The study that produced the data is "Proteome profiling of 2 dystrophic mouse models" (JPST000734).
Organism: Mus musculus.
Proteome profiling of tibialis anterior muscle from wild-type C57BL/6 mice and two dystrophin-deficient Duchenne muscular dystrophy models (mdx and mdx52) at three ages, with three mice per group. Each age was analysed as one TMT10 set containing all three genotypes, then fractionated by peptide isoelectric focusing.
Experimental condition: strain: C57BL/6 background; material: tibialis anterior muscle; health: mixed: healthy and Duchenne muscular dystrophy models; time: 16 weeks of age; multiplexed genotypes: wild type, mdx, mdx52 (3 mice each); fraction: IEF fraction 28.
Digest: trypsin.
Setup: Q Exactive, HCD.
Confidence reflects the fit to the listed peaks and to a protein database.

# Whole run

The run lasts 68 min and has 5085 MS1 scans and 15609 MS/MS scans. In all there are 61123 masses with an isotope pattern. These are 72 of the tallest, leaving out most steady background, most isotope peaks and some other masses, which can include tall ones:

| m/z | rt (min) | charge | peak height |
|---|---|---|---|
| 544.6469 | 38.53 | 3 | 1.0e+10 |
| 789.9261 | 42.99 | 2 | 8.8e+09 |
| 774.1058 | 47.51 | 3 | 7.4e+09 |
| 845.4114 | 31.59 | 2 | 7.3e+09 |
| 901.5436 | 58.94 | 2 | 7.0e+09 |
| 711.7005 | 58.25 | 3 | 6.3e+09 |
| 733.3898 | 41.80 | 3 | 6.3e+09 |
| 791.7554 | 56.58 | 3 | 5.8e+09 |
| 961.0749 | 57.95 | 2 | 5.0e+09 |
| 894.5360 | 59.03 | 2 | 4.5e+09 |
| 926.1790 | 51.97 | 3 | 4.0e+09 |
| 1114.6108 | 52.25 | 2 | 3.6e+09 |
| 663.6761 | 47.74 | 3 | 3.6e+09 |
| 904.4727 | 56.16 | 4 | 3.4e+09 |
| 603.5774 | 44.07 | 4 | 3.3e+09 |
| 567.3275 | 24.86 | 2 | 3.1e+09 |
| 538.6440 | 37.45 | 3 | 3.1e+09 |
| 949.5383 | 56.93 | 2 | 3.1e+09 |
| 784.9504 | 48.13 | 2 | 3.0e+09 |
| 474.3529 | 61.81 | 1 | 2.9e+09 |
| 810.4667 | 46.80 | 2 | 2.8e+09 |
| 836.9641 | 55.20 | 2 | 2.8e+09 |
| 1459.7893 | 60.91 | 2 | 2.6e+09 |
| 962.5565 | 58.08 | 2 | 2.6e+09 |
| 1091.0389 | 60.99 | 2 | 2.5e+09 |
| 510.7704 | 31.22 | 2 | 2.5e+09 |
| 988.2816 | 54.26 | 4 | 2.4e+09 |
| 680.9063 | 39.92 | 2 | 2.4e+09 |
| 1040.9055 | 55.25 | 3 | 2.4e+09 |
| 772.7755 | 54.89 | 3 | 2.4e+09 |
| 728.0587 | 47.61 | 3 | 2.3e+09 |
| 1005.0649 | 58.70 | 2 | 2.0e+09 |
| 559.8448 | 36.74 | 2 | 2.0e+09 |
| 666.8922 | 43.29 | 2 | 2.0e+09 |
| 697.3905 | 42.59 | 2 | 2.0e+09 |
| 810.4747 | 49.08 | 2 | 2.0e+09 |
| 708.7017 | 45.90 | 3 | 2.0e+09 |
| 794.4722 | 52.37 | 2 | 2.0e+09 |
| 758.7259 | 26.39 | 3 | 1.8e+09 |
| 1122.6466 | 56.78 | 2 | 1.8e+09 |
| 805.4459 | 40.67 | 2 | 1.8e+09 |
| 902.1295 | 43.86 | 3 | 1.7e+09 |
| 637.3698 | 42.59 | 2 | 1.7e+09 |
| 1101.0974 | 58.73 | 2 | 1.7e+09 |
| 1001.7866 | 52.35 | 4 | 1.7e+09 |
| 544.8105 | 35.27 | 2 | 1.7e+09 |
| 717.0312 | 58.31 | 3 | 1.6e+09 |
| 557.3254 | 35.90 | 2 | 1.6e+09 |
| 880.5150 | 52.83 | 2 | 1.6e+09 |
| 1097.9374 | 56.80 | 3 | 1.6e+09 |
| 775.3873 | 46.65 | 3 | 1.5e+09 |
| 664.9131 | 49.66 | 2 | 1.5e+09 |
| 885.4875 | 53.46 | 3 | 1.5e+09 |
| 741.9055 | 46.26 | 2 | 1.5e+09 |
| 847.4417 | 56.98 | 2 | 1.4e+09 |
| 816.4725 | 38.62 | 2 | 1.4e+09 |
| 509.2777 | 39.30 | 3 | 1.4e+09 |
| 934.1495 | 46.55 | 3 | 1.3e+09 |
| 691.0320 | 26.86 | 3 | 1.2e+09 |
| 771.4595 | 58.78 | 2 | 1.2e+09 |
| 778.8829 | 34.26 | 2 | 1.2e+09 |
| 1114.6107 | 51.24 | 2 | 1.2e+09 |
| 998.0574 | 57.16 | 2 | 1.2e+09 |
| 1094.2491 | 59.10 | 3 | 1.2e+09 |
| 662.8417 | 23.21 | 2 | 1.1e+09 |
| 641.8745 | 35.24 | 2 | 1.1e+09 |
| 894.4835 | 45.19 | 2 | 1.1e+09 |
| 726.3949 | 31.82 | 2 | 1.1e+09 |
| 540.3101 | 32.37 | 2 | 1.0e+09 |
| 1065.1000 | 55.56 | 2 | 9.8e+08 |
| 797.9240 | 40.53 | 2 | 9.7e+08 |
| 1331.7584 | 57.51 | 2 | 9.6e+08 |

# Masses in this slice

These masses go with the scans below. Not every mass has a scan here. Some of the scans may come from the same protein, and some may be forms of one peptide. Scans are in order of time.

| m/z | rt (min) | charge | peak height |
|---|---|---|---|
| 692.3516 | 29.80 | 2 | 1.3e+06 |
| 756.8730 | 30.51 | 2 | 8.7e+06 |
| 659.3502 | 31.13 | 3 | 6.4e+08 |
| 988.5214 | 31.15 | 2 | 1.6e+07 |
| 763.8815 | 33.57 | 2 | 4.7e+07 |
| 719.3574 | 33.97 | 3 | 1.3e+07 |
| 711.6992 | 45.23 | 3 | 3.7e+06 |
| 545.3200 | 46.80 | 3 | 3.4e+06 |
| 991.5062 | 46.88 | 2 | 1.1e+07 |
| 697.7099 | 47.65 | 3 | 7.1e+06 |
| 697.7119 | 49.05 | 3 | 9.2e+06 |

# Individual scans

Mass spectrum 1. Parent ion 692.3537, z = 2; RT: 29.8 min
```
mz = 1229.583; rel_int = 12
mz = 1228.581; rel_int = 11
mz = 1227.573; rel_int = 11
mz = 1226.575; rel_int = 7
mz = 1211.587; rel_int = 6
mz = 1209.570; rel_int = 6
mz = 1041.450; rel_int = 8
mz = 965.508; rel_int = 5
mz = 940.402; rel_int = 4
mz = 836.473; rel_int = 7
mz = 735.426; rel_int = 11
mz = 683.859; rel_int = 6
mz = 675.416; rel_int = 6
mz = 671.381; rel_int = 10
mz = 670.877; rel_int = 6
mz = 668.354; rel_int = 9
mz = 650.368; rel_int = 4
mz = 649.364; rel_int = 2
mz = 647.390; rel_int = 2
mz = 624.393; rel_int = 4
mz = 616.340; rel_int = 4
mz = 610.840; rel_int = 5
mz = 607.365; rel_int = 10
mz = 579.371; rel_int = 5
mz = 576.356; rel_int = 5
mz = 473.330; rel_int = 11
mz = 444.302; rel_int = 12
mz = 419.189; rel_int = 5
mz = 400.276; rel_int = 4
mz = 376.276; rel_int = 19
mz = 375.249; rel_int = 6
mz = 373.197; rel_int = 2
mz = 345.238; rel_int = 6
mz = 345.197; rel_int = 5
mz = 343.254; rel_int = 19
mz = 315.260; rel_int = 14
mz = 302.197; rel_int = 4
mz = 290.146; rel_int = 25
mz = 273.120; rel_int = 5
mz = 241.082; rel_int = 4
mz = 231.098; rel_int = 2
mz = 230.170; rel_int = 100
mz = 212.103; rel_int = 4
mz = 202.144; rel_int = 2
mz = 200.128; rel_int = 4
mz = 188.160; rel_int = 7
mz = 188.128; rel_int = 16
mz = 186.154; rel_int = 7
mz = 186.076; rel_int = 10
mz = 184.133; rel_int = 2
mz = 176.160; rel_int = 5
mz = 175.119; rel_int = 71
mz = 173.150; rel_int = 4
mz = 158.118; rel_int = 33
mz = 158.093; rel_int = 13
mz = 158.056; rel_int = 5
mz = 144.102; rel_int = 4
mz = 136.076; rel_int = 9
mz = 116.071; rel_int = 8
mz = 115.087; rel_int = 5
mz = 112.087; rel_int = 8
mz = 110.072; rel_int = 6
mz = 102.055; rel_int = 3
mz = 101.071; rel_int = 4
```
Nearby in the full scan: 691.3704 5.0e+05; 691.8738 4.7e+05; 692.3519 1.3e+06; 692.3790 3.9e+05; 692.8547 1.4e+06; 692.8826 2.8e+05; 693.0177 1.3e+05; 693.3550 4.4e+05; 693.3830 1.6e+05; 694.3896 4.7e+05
Peptide matches:
1. (tmt)-LTYQTEEDR	99%
From: Myosin-4 (Myh4, Q5SX39) (or a close relative)
Labelled peaks: {"cleaved tag": 230.170, "y1": 175.119, "y2": 290.146, "b1": 343.254, "a1": 315.260, "y1-NH3": 158.093, "b2": 444.302, "b4": 735.426, "b3": 607.365, "Imm-Y": 136.076, "Imm-R-NH3": 112.087, "y8": 1041.450, "b5": 836.473, "y3": 419.189, "y2-NH3": 273.120, "a3": 579.371, "b6": 965.508, "y7": 940.402, "Imm-Q": 101.071, "Imm-E": 102.055}

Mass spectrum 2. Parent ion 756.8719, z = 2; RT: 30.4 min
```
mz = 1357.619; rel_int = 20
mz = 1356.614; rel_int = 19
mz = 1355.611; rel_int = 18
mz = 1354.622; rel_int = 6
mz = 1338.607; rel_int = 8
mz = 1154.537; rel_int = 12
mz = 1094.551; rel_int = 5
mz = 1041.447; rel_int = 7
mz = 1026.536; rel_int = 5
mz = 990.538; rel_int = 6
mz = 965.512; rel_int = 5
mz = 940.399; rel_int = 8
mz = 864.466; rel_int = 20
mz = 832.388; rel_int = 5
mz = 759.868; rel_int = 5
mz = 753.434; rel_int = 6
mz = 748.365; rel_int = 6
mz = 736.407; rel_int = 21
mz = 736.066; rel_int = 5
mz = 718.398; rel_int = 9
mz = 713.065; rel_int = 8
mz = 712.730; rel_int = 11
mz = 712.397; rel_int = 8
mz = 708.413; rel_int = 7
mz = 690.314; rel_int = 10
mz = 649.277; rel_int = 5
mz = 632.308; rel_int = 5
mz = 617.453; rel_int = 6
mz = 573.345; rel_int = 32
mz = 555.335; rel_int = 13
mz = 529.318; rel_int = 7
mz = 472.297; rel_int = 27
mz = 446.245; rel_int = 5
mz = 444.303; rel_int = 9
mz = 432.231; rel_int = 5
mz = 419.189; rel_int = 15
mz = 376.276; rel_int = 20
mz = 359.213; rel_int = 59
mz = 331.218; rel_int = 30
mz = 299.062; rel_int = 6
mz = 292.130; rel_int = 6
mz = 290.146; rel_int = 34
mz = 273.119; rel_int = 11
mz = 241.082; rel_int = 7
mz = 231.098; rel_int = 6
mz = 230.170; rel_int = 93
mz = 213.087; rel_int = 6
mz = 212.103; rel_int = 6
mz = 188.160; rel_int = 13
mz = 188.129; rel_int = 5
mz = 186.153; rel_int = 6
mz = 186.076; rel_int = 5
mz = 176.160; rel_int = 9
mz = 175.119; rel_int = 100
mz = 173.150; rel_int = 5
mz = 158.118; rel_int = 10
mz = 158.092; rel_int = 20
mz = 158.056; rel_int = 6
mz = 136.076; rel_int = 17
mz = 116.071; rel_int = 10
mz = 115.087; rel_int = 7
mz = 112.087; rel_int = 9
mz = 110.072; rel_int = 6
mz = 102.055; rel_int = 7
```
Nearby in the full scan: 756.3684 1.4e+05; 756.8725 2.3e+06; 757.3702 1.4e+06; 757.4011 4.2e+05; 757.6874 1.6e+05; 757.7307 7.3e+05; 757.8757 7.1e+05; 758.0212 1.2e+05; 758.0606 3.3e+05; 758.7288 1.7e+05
Against scan 1, the neutral mass is about 129.04 Da heavier. Shared peaks include scan 1's y1, y2, y3, y7 and y8. Shifted by that mass: that scan's b1 to 472.297 (b2 here), b2 to 573.345 (b3 here), b3 to 736.407 (b4 here), b4 to 864.466 (b5 here), b5 to 965.512 (b6 here).
Peptide matches:
1. (tmt)-ELTYQTEEDR	99%
From: Myosin-4 (Myh4, Q5SX39) (or a close relative)
Labelled peaks: {"y1": 175.119, "cleaved tag": 230.170, "b1": 359.213, "y2": 290.146, "b3": 573.345, "a1": 331.218, "b2": 472.297, "b4": 736.407, "y1-NH3": 158.092, "b5": 864.466, "Imm-Y": 136.076, "y3": 419.189, "b3-H2O": 555.335, "y9": 1154.537, "y2-NH3": 273.119, "Imm-R-NH3": 112.087, "a2": 444.303, "b4-H2O": 718.398, "y7": 940.399, "y8": 1041.447, "Imm-E": 102.055, "a4": 708.413, "int. TE-H2O": 213.087, "int. TE": 231.098, "int. YQ": 292.130, "precursor-NH3^2": 748.365, "y5": 649.277, "b7": 1094.551, "b6": 965.512}

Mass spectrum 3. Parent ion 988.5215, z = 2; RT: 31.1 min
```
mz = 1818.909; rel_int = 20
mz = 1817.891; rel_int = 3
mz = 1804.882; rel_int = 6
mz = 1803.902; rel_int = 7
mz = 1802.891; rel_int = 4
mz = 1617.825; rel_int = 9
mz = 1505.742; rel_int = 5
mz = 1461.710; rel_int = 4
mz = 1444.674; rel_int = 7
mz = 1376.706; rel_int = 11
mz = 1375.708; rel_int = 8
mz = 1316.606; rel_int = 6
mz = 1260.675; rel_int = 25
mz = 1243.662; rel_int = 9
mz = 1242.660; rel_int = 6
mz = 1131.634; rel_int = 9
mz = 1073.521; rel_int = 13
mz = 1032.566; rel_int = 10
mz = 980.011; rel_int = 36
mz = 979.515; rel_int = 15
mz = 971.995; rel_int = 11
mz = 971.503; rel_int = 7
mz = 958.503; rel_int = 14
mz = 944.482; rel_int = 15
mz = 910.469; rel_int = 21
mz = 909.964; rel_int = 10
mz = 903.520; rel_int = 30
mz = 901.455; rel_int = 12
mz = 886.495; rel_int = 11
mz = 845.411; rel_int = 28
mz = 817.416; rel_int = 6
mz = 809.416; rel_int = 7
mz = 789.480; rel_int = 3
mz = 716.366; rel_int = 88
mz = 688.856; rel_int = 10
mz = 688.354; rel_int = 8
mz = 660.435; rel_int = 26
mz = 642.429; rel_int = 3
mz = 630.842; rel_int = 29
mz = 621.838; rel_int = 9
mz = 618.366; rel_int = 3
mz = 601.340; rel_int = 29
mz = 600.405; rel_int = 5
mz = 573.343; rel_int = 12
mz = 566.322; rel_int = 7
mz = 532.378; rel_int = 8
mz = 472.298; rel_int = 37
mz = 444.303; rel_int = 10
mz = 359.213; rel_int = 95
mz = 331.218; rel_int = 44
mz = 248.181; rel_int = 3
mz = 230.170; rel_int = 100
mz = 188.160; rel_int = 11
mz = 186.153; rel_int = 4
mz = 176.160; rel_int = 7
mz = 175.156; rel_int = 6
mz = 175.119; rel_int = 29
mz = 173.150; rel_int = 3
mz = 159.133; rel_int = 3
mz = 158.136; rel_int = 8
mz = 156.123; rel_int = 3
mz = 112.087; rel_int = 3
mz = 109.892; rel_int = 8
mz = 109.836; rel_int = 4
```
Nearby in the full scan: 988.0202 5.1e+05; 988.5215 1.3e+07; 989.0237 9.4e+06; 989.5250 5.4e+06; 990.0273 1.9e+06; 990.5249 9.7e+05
Peptide matches:
1. (tmt)-ELEN(deam)EVENEQK(tmt)R	99%
From: Myosin-4 (Myh4, Q5SX39)
Labelled peaks: {"cleaved tag": 230.170, "b1": 359.213, "b4": 716.366, "a1": 331.218, "b2": 472.298, "precursor-NH3^2": 980.011, "y5": 903.520, "y1": 175.119, "b3": 601.340, "y8^2": 630.842, "b5": 845.411, "y3": 660.435, "y8": 1260.675, "precursor-H2O^2": 979.515, "b6": 944.482, "b7": 1073.521, "a3": 573.343, "y5-NH3": 886.495, "y9 iso1": 1376.706, "y6": 1032.566, "y9^2 iso1": 688.856, "a2": 444.303, "y11": 1617.825, "y8-NH3": 1243.662, "y7": 1131.634, "y8-H2O^2": 621.838, "y2": 532.378, "y9^2": 688.354, "y9": 1375.708, "y7^2": 566.322, "b10": 1444.674, "y11^2": 809.416, "a5": 817.416, "b9": 1316.606, "y8-H2O": 1242.660, "Imm-R-NH3": 112.087, "y4": 789.480, "y3-H2O": 642.429}

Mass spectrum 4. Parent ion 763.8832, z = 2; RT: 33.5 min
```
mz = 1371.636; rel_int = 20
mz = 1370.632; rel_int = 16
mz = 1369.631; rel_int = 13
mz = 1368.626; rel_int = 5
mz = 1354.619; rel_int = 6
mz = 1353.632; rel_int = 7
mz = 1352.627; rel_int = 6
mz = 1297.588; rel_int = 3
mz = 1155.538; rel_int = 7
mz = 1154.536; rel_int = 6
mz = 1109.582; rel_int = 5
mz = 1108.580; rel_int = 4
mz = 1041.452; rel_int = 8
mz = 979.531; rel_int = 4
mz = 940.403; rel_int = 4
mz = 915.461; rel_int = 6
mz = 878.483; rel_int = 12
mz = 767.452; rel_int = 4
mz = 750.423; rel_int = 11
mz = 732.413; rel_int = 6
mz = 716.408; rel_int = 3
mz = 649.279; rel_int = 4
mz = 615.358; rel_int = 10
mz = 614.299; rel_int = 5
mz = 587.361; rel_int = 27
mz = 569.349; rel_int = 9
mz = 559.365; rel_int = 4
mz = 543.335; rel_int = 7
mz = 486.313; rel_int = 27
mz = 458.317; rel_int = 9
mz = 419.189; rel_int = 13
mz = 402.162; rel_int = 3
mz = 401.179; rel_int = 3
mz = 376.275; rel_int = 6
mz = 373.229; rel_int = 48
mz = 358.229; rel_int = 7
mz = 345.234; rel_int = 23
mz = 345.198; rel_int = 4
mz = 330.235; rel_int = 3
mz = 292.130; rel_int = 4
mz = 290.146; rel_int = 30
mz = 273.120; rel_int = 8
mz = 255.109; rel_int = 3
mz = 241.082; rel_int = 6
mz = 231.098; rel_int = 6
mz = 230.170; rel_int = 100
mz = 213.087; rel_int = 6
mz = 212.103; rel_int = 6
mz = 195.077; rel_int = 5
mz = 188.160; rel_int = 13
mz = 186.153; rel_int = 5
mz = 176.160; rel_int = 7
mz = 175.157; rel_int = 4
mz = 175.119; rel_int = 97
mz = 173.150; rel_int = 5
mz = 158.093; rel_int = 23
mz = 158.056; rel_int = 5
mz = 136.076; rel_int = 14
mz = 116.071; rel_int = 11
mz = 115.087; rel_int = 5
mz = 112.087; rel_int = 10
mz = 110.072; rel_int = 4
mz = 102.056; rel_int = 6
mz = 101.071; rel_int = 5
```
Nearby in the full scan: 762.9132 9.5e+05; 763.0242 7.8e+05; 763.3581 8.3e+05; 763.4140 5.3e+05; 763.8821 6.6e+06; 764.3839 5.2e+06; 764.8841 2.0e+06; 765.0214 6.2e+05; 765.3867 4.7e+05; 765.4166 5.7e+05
Relative to scan 2, this peptide measures about 14.02 Da heavier. The peaks in common include scan 2's y1, y2, y3, y5, y7, y8 and y9. Shifted by that mass: that scan's b1 to 373.229, b2 to 486.313, b3 to 587.361, b4 to 750.423, b5 to 878.483.
Peptide matches:
1. (tmt)-E(me)LTYQTEEDR	90%
From: Myosin-4 (Myh4, Q5SX39) (or a close relative)
Labelled peaks: {"cleaved tag": 230.170, "y1": 175.119, "b1": 373.229, "y2": 290.146, "b3": 587.361, "b2": 486.313, "a1": 345.234, "y1-NH3": 158.093, "Imm-Y": 136.076, "y3": 419.189, "b5": 878.483, "b4": 750.423, "Imm-R-NH3": 112.087, "a2": 458.317, "b3-H2O": 569.349, "y2-NH3": 273.120, "y8": 1041.452, "y9 iso1": 1155.538, "int. TE-H2O": 213.087, "y9": 1154.536, "int. TE": 231.098, "Imm-E": 102.056, "b4-H2O": 732.413, "b7 iso1": 1109.582, "Imm-Q": 101.071, "y7": 940.403, "b6": 979.531, "a3": 559.365, "int. YQ": 292.130, "b7": 1108.580, "y5": 649.279, "y3-H2O": 401.179, "y3-NH3": 402.162}

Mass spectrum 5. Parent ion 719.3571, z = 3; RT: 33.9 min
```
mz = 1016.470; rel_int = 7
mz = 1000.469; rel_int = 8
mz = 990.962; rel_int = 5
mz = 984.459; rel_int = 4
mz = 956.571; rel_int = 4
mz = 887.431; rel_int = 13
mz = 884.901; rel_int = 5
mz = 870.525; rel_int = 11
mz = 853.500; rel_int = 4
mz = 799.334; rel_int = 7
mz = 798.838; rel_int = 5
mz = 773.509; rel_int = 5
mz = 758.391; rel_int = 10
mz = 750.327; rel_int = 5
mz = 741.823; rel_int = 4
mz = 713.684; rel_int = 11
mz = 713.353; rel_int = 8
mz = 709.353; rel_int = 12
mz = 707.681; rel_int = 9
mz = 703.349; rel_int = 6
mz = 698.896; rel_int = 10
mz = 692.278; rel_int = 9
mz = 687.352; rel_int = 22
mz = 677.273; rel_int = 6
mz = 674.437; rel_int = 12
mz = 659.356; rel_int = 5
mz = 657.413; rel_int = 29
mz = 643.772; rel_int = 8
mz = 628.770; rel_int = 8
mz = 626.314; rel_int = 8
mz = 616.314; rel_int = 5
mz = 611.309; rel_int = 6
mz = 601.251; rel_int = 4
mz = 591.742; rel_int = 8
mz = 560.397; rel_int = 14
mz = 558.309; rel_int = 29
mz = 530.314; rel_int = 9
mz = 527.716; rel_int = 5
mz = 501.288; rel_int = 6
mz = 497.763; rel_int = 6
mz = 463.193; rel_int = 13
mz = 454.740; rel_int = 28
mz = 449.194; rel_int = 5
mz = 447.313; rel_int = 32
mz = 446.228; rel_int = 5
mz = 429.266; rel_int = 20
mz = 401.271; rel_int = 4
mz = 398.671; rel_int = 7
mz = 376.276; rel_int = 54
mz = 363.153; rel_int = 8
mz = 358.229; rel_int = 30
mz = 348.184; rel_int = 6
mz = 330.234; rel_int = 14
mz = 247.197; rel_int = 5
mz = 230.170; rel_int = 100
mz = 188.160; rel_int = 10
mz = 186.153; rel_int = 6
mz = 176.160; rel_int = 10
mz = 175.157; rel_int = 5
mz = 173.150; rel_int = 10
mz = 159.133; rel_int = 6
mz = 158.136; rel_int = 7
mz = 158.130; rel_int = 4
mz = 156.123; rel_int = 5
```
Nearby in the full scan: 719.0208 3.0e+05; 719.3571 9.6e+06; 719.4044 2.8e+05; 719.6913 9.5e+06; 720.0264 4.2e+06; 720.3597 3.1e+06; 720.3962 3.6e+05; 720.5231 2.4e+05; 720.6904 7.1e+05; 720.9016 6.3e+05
Peptide matches: unidentified

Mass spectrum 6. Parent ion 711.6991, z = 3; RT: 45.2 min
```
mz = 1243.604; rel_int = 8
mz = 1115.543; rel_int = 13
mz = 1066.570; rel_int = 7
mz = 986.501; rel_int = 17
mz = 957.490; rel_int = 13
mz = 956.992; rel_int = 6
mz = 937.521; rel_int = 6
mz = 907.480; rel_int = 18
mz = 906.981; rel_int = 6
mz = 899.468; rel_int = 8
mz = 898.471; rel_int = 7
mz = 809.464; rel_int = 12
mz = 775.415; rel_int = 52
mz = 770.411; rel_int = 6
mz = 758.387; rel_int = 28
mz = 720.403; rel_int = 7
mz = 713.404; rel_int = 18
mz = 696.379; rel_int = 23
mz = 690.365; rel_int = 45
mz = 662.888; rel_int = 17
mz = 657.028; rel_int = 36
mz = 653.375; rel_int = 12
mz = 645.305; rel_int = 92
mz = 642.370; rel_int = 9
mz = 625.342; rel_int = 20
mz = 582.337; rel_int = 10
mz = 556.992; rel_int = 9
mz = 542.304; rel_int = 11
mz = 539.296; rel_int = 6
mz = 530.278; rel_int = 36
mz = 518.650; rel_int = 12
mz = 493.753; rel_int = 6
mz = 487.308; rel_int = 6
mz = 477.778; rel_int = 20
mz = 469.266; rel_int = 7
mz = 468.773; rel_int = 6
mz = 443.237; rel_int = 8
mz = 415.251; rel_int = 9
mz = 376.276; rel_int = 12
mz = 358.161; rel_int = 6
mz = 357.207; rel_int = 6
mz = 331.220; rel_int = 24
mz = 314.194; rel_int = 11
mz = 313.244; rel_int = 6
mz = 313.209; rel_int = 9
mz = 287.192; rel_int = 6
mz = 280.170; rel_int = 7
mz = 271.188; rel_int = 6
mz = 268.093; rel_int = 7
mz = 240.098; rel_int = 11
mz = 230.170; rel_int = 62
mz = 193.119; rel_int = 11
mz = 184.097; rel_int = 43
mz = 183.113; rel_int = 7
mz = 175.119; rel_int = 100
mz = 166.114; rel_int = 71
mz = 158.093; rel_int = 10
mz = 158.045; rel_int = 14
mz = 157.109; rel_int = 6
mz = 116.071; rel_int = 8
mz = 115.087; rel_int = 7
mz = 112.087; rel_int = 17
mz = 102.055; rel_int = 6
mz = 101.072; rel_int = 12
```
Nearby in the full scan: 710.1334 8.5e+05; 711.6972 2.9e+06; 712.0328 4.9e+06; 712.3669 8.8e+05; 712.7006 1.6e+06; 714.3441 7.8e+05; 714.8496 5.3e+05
Peptide matches:
1. (tmt)-GQDDLK(succ)EQLAM(ox)VERR	90%
From: Myosin-4 (Myh4, Q5SX39)
Labelled peaks: {"y1": 175.119, "b4": 645.305, "y2^2": 166.114, "cleaved tag": 230.170, "precursor-CH4SO^3": 690.365, "b3": 530.278, "b5": 758.387, "y2": 331.220, "y6-CH4SO": 713.404, "Imm-R-NH3": 112.087, "b6": 986.501, "b7": 1115.543, "Imm-Q": 101.072, "y4-NH3": 542.304, "y2-NH3": 314.194, "y1-NH3": 158.093, "y2-H2O": 313.209, "y5-CH4SO": 642.370, "b2": 415.251, "y3-NH3": 443.237, "b8": 1243.604, "y4^2": 280.170, "int. K(succ)E": 358.161, "y1-H2O": 157.109, "Imm-E": 102.055, "b1": 287.192, "b6^2": 493.753}

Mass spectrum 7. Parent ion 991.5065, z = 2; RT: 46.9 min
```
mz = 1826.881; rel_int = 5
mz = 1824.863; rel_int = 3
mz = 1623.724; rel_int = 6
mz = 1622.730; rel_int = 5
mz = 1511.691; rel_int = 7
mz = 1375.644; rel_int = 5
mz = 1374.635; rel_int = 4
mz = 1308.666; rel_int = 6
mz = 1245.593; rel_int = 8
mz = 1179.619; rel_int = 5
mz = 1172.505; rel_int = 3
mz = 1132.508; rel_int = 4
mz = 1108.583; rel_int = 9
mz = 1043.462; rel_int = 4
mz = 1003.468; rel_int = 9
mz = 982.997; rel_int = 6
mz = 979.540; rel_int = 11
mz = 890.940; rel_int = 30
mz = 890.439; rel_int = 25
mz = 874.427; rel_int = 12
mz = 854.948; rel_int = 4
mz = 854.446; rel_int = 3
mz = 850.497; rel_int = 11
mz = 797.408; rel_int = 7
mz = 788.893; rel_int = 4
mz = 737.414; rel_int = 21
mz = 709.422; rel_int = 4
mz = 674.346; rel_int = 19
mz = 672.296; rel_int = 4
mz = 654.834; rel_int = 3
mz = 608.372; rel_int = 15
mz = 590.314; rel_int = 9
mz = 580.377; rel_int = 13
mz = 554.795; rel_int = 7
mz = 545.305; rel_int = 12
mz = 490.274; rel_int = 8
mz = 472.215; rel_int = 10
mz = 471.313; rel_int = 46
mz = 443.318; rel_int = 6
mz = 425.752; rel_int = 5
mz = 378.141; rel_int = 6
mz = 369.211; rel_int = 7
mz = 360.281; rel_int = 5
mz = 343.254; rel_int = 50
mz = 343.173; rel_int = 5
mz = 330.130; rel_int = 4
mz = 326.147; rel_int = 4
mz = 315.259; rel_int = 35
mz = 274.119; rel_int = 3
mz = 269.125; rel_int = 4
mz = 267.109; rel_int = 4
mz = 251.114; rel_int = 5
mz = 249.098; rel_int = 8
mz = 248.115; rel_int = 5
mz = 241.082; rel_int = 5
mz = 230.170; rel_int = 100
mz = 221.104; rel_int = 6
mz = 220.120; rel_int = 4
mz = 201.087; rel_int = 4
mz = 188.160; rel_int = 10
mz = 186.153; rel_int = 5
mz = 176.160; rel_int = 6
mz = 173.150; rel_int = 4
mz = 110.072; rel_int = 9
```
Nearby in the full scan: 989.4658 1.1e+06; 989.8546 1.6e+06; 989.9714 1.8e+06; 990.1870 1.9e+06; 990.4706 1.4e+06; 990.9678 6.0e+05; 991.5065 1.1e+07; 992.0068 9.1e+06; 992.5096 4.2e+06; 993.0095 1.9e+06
Peptide matches:
1. (tmt)-IQHELEEAEERADIA	50%
2. (tmt)-LQHELEEAEERADIA	50%
From: Myosin-4 (Myh4, Q5SX39) (or a close relative)
Labelled peaks for the leading candidate: {"cleaved tag": 230.170, "b1": 343.254, "b2": 471.313, "a1": 315.259, "b13^2 iso1": 890.940, "b13^2": 890.439, "b4": 737.414, "y6": 674.346, "b3": 608.372, "a3": 580.377, "y8": 874.427, "y5": 545.305, "b6": 979.540, "b5": 850.497, "int. ERAD": 472.215, "Imm-H": 110.072, "b8^2": 590.314, "y9": 1003.468, "b7": 1108.583, "int. HE-H2O": 249.098, "y11": 1245.593, "y13": 1511.691, "b7^2": 554.795, "b11^2": 797.408, "a2": 443.318, "b9": 1308.666, "precursor-NH3^2": 982.997, "y14-NH3 iso1": 1623.724, "b8": 1179.619, "y14-NH3": 1622.730, "y12 iso1": 1375.644, "int. RAD": 343.173, "a4": 709.422, "y12": 1374.635, "y10": 1132.508, "int. EA": 201.087, "b11-NH3^2": 788.893, "int. HE": 267.109, "int. EEA": 330.130, "b9^2": 654.834}

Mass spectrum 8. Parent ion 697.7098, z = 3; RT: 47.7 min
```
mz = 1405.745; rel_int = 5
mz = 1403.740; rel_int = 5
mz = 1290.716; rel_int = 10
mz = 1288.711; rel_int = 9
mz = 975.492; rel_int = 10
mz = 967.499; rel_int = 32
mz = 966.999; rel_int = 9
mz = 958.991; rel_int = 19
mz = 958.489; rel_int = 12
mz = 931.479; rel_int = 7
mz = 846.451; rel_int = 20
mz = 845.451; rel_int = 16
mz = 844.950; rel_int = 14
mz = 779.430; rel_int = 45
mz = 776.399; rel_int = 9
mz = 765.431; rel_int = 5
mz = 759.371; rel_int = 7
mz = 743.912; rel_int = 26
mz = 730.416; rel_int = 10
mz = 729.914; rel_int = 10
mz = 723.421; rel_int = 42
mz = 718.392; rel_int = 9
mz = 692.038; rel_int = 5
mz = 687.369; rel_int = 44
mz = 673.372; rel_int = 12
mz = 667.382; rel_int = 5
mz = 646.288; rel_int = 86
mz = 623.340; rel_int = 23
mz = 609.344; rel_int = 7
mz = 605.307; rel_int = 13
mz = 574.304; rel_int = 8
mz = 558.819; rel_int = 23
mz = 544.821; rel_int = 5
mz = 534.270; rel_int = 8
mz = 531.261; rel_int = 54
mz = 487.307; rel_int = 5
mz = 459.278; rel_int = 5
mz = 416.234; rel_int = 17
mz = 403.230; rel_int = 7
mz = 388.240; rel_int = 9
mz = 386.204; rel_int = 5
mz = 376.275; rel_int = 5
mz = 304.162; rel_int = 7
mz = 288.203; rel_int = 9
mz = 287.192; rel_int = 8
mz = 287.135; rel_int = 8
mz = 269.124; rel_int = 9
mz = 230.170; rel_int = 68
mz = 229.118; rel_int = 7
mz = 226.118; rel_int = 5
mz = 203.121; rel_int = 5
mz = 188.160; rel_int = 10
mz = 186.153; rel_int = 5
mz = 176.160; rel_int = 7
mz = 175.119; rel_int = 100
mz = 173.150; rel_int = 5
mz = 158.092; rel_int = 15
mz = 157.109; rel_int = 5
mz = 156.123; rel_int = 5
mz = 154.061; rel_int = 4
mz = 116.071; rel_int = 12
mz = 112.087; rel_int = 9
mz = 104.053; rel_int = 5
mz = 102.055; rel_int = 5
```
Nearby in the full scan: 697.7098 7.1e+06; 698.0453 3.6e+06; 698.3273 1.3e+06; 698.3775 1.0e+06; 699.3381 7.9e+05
Peptide matches:
1. (tmt)-GQ(deam)DDLK(tmt)EQLAMVER	99%
From: Myosin-4 (Myh4, Q5SX39)
Labelled peaks: {"y1": 175.119, "b4": 646.288, "cleaved tag": 230.170, "b3": 531.261, "b10^2": 779.430, "b8^2": 687.369, "y10^2": 723.421, "b9^2": 743.912, "b7^2": 623.340, "b6^2": 558.819, "y7": 846.451, "b2": 416.234, "b11^2 iso1": 845.451, "y1-NH3": 158.092, "b11^2": 844.950, "y5": 605.307, "y8": 975.492, "a2": 388.240, "y6": 718.392, "Imm-R-NH3": 112.087, "y4": 534.270, "b1": 287.192, "y2-NH3": 287.135, "y3": 403.230, "int. DL": 229.118, "b5": 759.371, "y2": 304.162, "Imm-M": 104.053, "Imm-E": 102.055, "precursor-NH3^3": 692.038, "y3-NH3": 386.204, "int. K(tmt)E": 487.307, "y1-H2O": 157.109}

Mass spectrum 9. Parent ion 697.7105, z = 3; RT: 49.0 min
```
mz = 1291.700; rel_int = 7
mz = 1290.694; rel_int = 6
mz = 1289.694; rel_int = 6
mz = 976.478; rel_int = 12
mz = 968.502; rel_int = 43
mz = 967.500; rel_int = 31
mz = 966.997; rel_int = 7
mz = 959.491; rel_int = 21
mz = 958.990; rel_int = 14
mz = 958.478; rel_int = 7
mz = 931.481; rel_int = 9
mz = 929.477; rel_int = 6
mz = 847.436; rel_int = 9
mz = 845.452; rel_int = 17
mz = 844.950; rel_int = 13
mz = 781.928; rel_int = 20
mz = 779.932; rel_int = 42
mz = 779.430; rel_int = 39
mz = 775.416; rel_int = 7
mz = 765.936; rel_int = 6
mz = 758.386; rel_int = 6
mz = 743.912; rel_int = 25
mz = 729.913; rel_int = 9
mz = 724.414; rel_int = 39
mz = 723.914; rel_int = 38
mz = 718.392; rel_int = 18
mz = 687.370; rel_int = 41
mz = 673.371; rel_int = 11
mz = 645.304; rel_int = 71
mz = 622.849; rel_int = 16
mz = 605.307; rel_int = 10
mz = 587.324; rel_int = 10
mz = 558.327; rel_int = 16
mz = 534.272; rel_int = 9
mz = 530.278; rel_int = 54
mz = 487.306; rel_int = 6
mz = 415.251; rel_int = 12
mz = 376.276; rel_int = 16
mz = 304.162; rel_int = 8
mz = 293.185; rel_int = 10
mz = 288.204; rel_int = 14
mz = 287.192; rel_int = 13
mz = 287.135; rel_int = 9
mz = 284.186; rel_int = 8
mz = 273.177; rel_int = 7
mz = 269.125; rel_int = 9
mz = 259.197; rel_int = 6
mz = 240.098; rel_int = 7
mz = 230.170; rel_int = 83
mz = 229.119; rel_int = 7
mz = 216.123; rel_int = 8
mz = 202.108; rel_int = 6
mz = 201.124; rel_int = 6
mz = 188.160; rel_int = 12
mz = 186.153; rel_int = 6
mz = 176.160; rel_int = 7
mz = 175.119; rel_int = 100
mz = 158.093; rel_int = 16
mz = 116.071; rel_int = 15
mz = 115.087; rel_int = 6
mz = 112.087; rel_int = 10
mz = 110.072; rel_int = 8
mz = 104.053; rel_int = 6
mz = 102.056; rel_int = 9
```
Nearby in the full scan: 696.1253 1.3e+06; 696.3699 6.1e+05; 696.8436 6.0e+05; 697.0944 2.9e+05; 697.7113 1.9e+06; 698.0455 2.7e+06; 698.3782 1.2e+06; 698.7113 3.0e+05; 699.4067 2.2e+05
Same precursor as scan 8. A modification may sit on another residue here, which would move the fragments between the two sites. Recurring here: scan 8's b9^2, b10^2, b11^2, y1, y2, y4, y5 and y6.
Peptide matches:
1. (tmt)-GQDDLK(tmt)EQ(deam)LAMVER	99%
From: Myosin-4 (Myh4, Q5SX39)
Labelled peaks: {"y1": 175.119, "cleaved tag": 230.170, "b4": 645.304, "b3": 530.278, "b10^2 iso1": 779.932, "b8^2": 687.370, "b10^2": 779.430, "y10^2 iso1": 724.414, "y10^2": 723.914, "b9^2": 743.912, "y6": 718.392, "b11^2 iso1": 845.452, "b6^2": 558.327, "b7^2": 622.849, "y1-NH3": 158.093, "b11^2": 844.950, "b1": 287.192, "b2": 415.251, "y8": 976.478, "Imm-R-NH3": 112.087, "y5": 605.307, "y7": 847.436, "y2-NH3": 287.135, "y4": 534.272, "Imm-E": 102.056, "y2": 304.162, "int. DL": 229.119, "b5": 758.386, "Imm-M": 104.053, "int. DL-CO": 201.124, "int. K(tmt)E": 487.306, "a1": 259.197}

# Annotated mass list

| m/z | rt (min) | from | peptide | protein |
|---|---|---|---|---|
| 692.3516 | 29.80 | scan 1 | (tmt)-LTYQTEEDR | Myh4 (or a close relative) |
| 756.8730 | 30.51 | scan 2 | (tmt)-ELTYQTEEDR | Myh4 (or a close relative) |
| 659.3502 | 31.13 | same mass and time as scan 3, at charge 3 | (tmt)-ELEN(deam)EVENEQK(tmt)R | Myh4 |
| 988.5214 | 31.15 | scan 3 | (tmt)-ELEN(deam)EVENEQK(tmt)R | Myh4 |
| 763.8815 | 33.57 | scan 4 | (tmt)-E(me)LTYQTEEDR | Myh4 (or a close relative) |
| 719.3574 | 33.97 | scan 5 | unknown | - |
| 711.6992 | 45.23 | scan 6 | (tmt)-GQDDLK(succ)EQLAM(ox)VERR | Myh4 |
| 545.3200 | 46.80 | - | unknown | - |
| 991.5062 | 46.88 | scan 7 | (tmt)-IQHELEEAEERADIA (I or L uncertain) | Myh4 (or a close relative) |
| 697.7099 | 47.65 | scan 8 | (tmt)-GQ(deam)DDLK(tmt)EQLAMVER | Myh4 |
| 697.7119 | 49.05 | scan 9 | (tmt)-GQDDLK(tmt)EQ(deam)LAMVER | Myh4 |

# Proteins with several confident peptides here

- Scans 1, 2, 3, 4, 6, 7, 8 and 9: 6 peptides of Myosin-4 (Myh4, Q5SX39). These scans cover residues 1667-1681, 1825-1836, 1853-1862 and 1903-1917 of its 1939 residues. 3 of the peptides could also come from a close relative.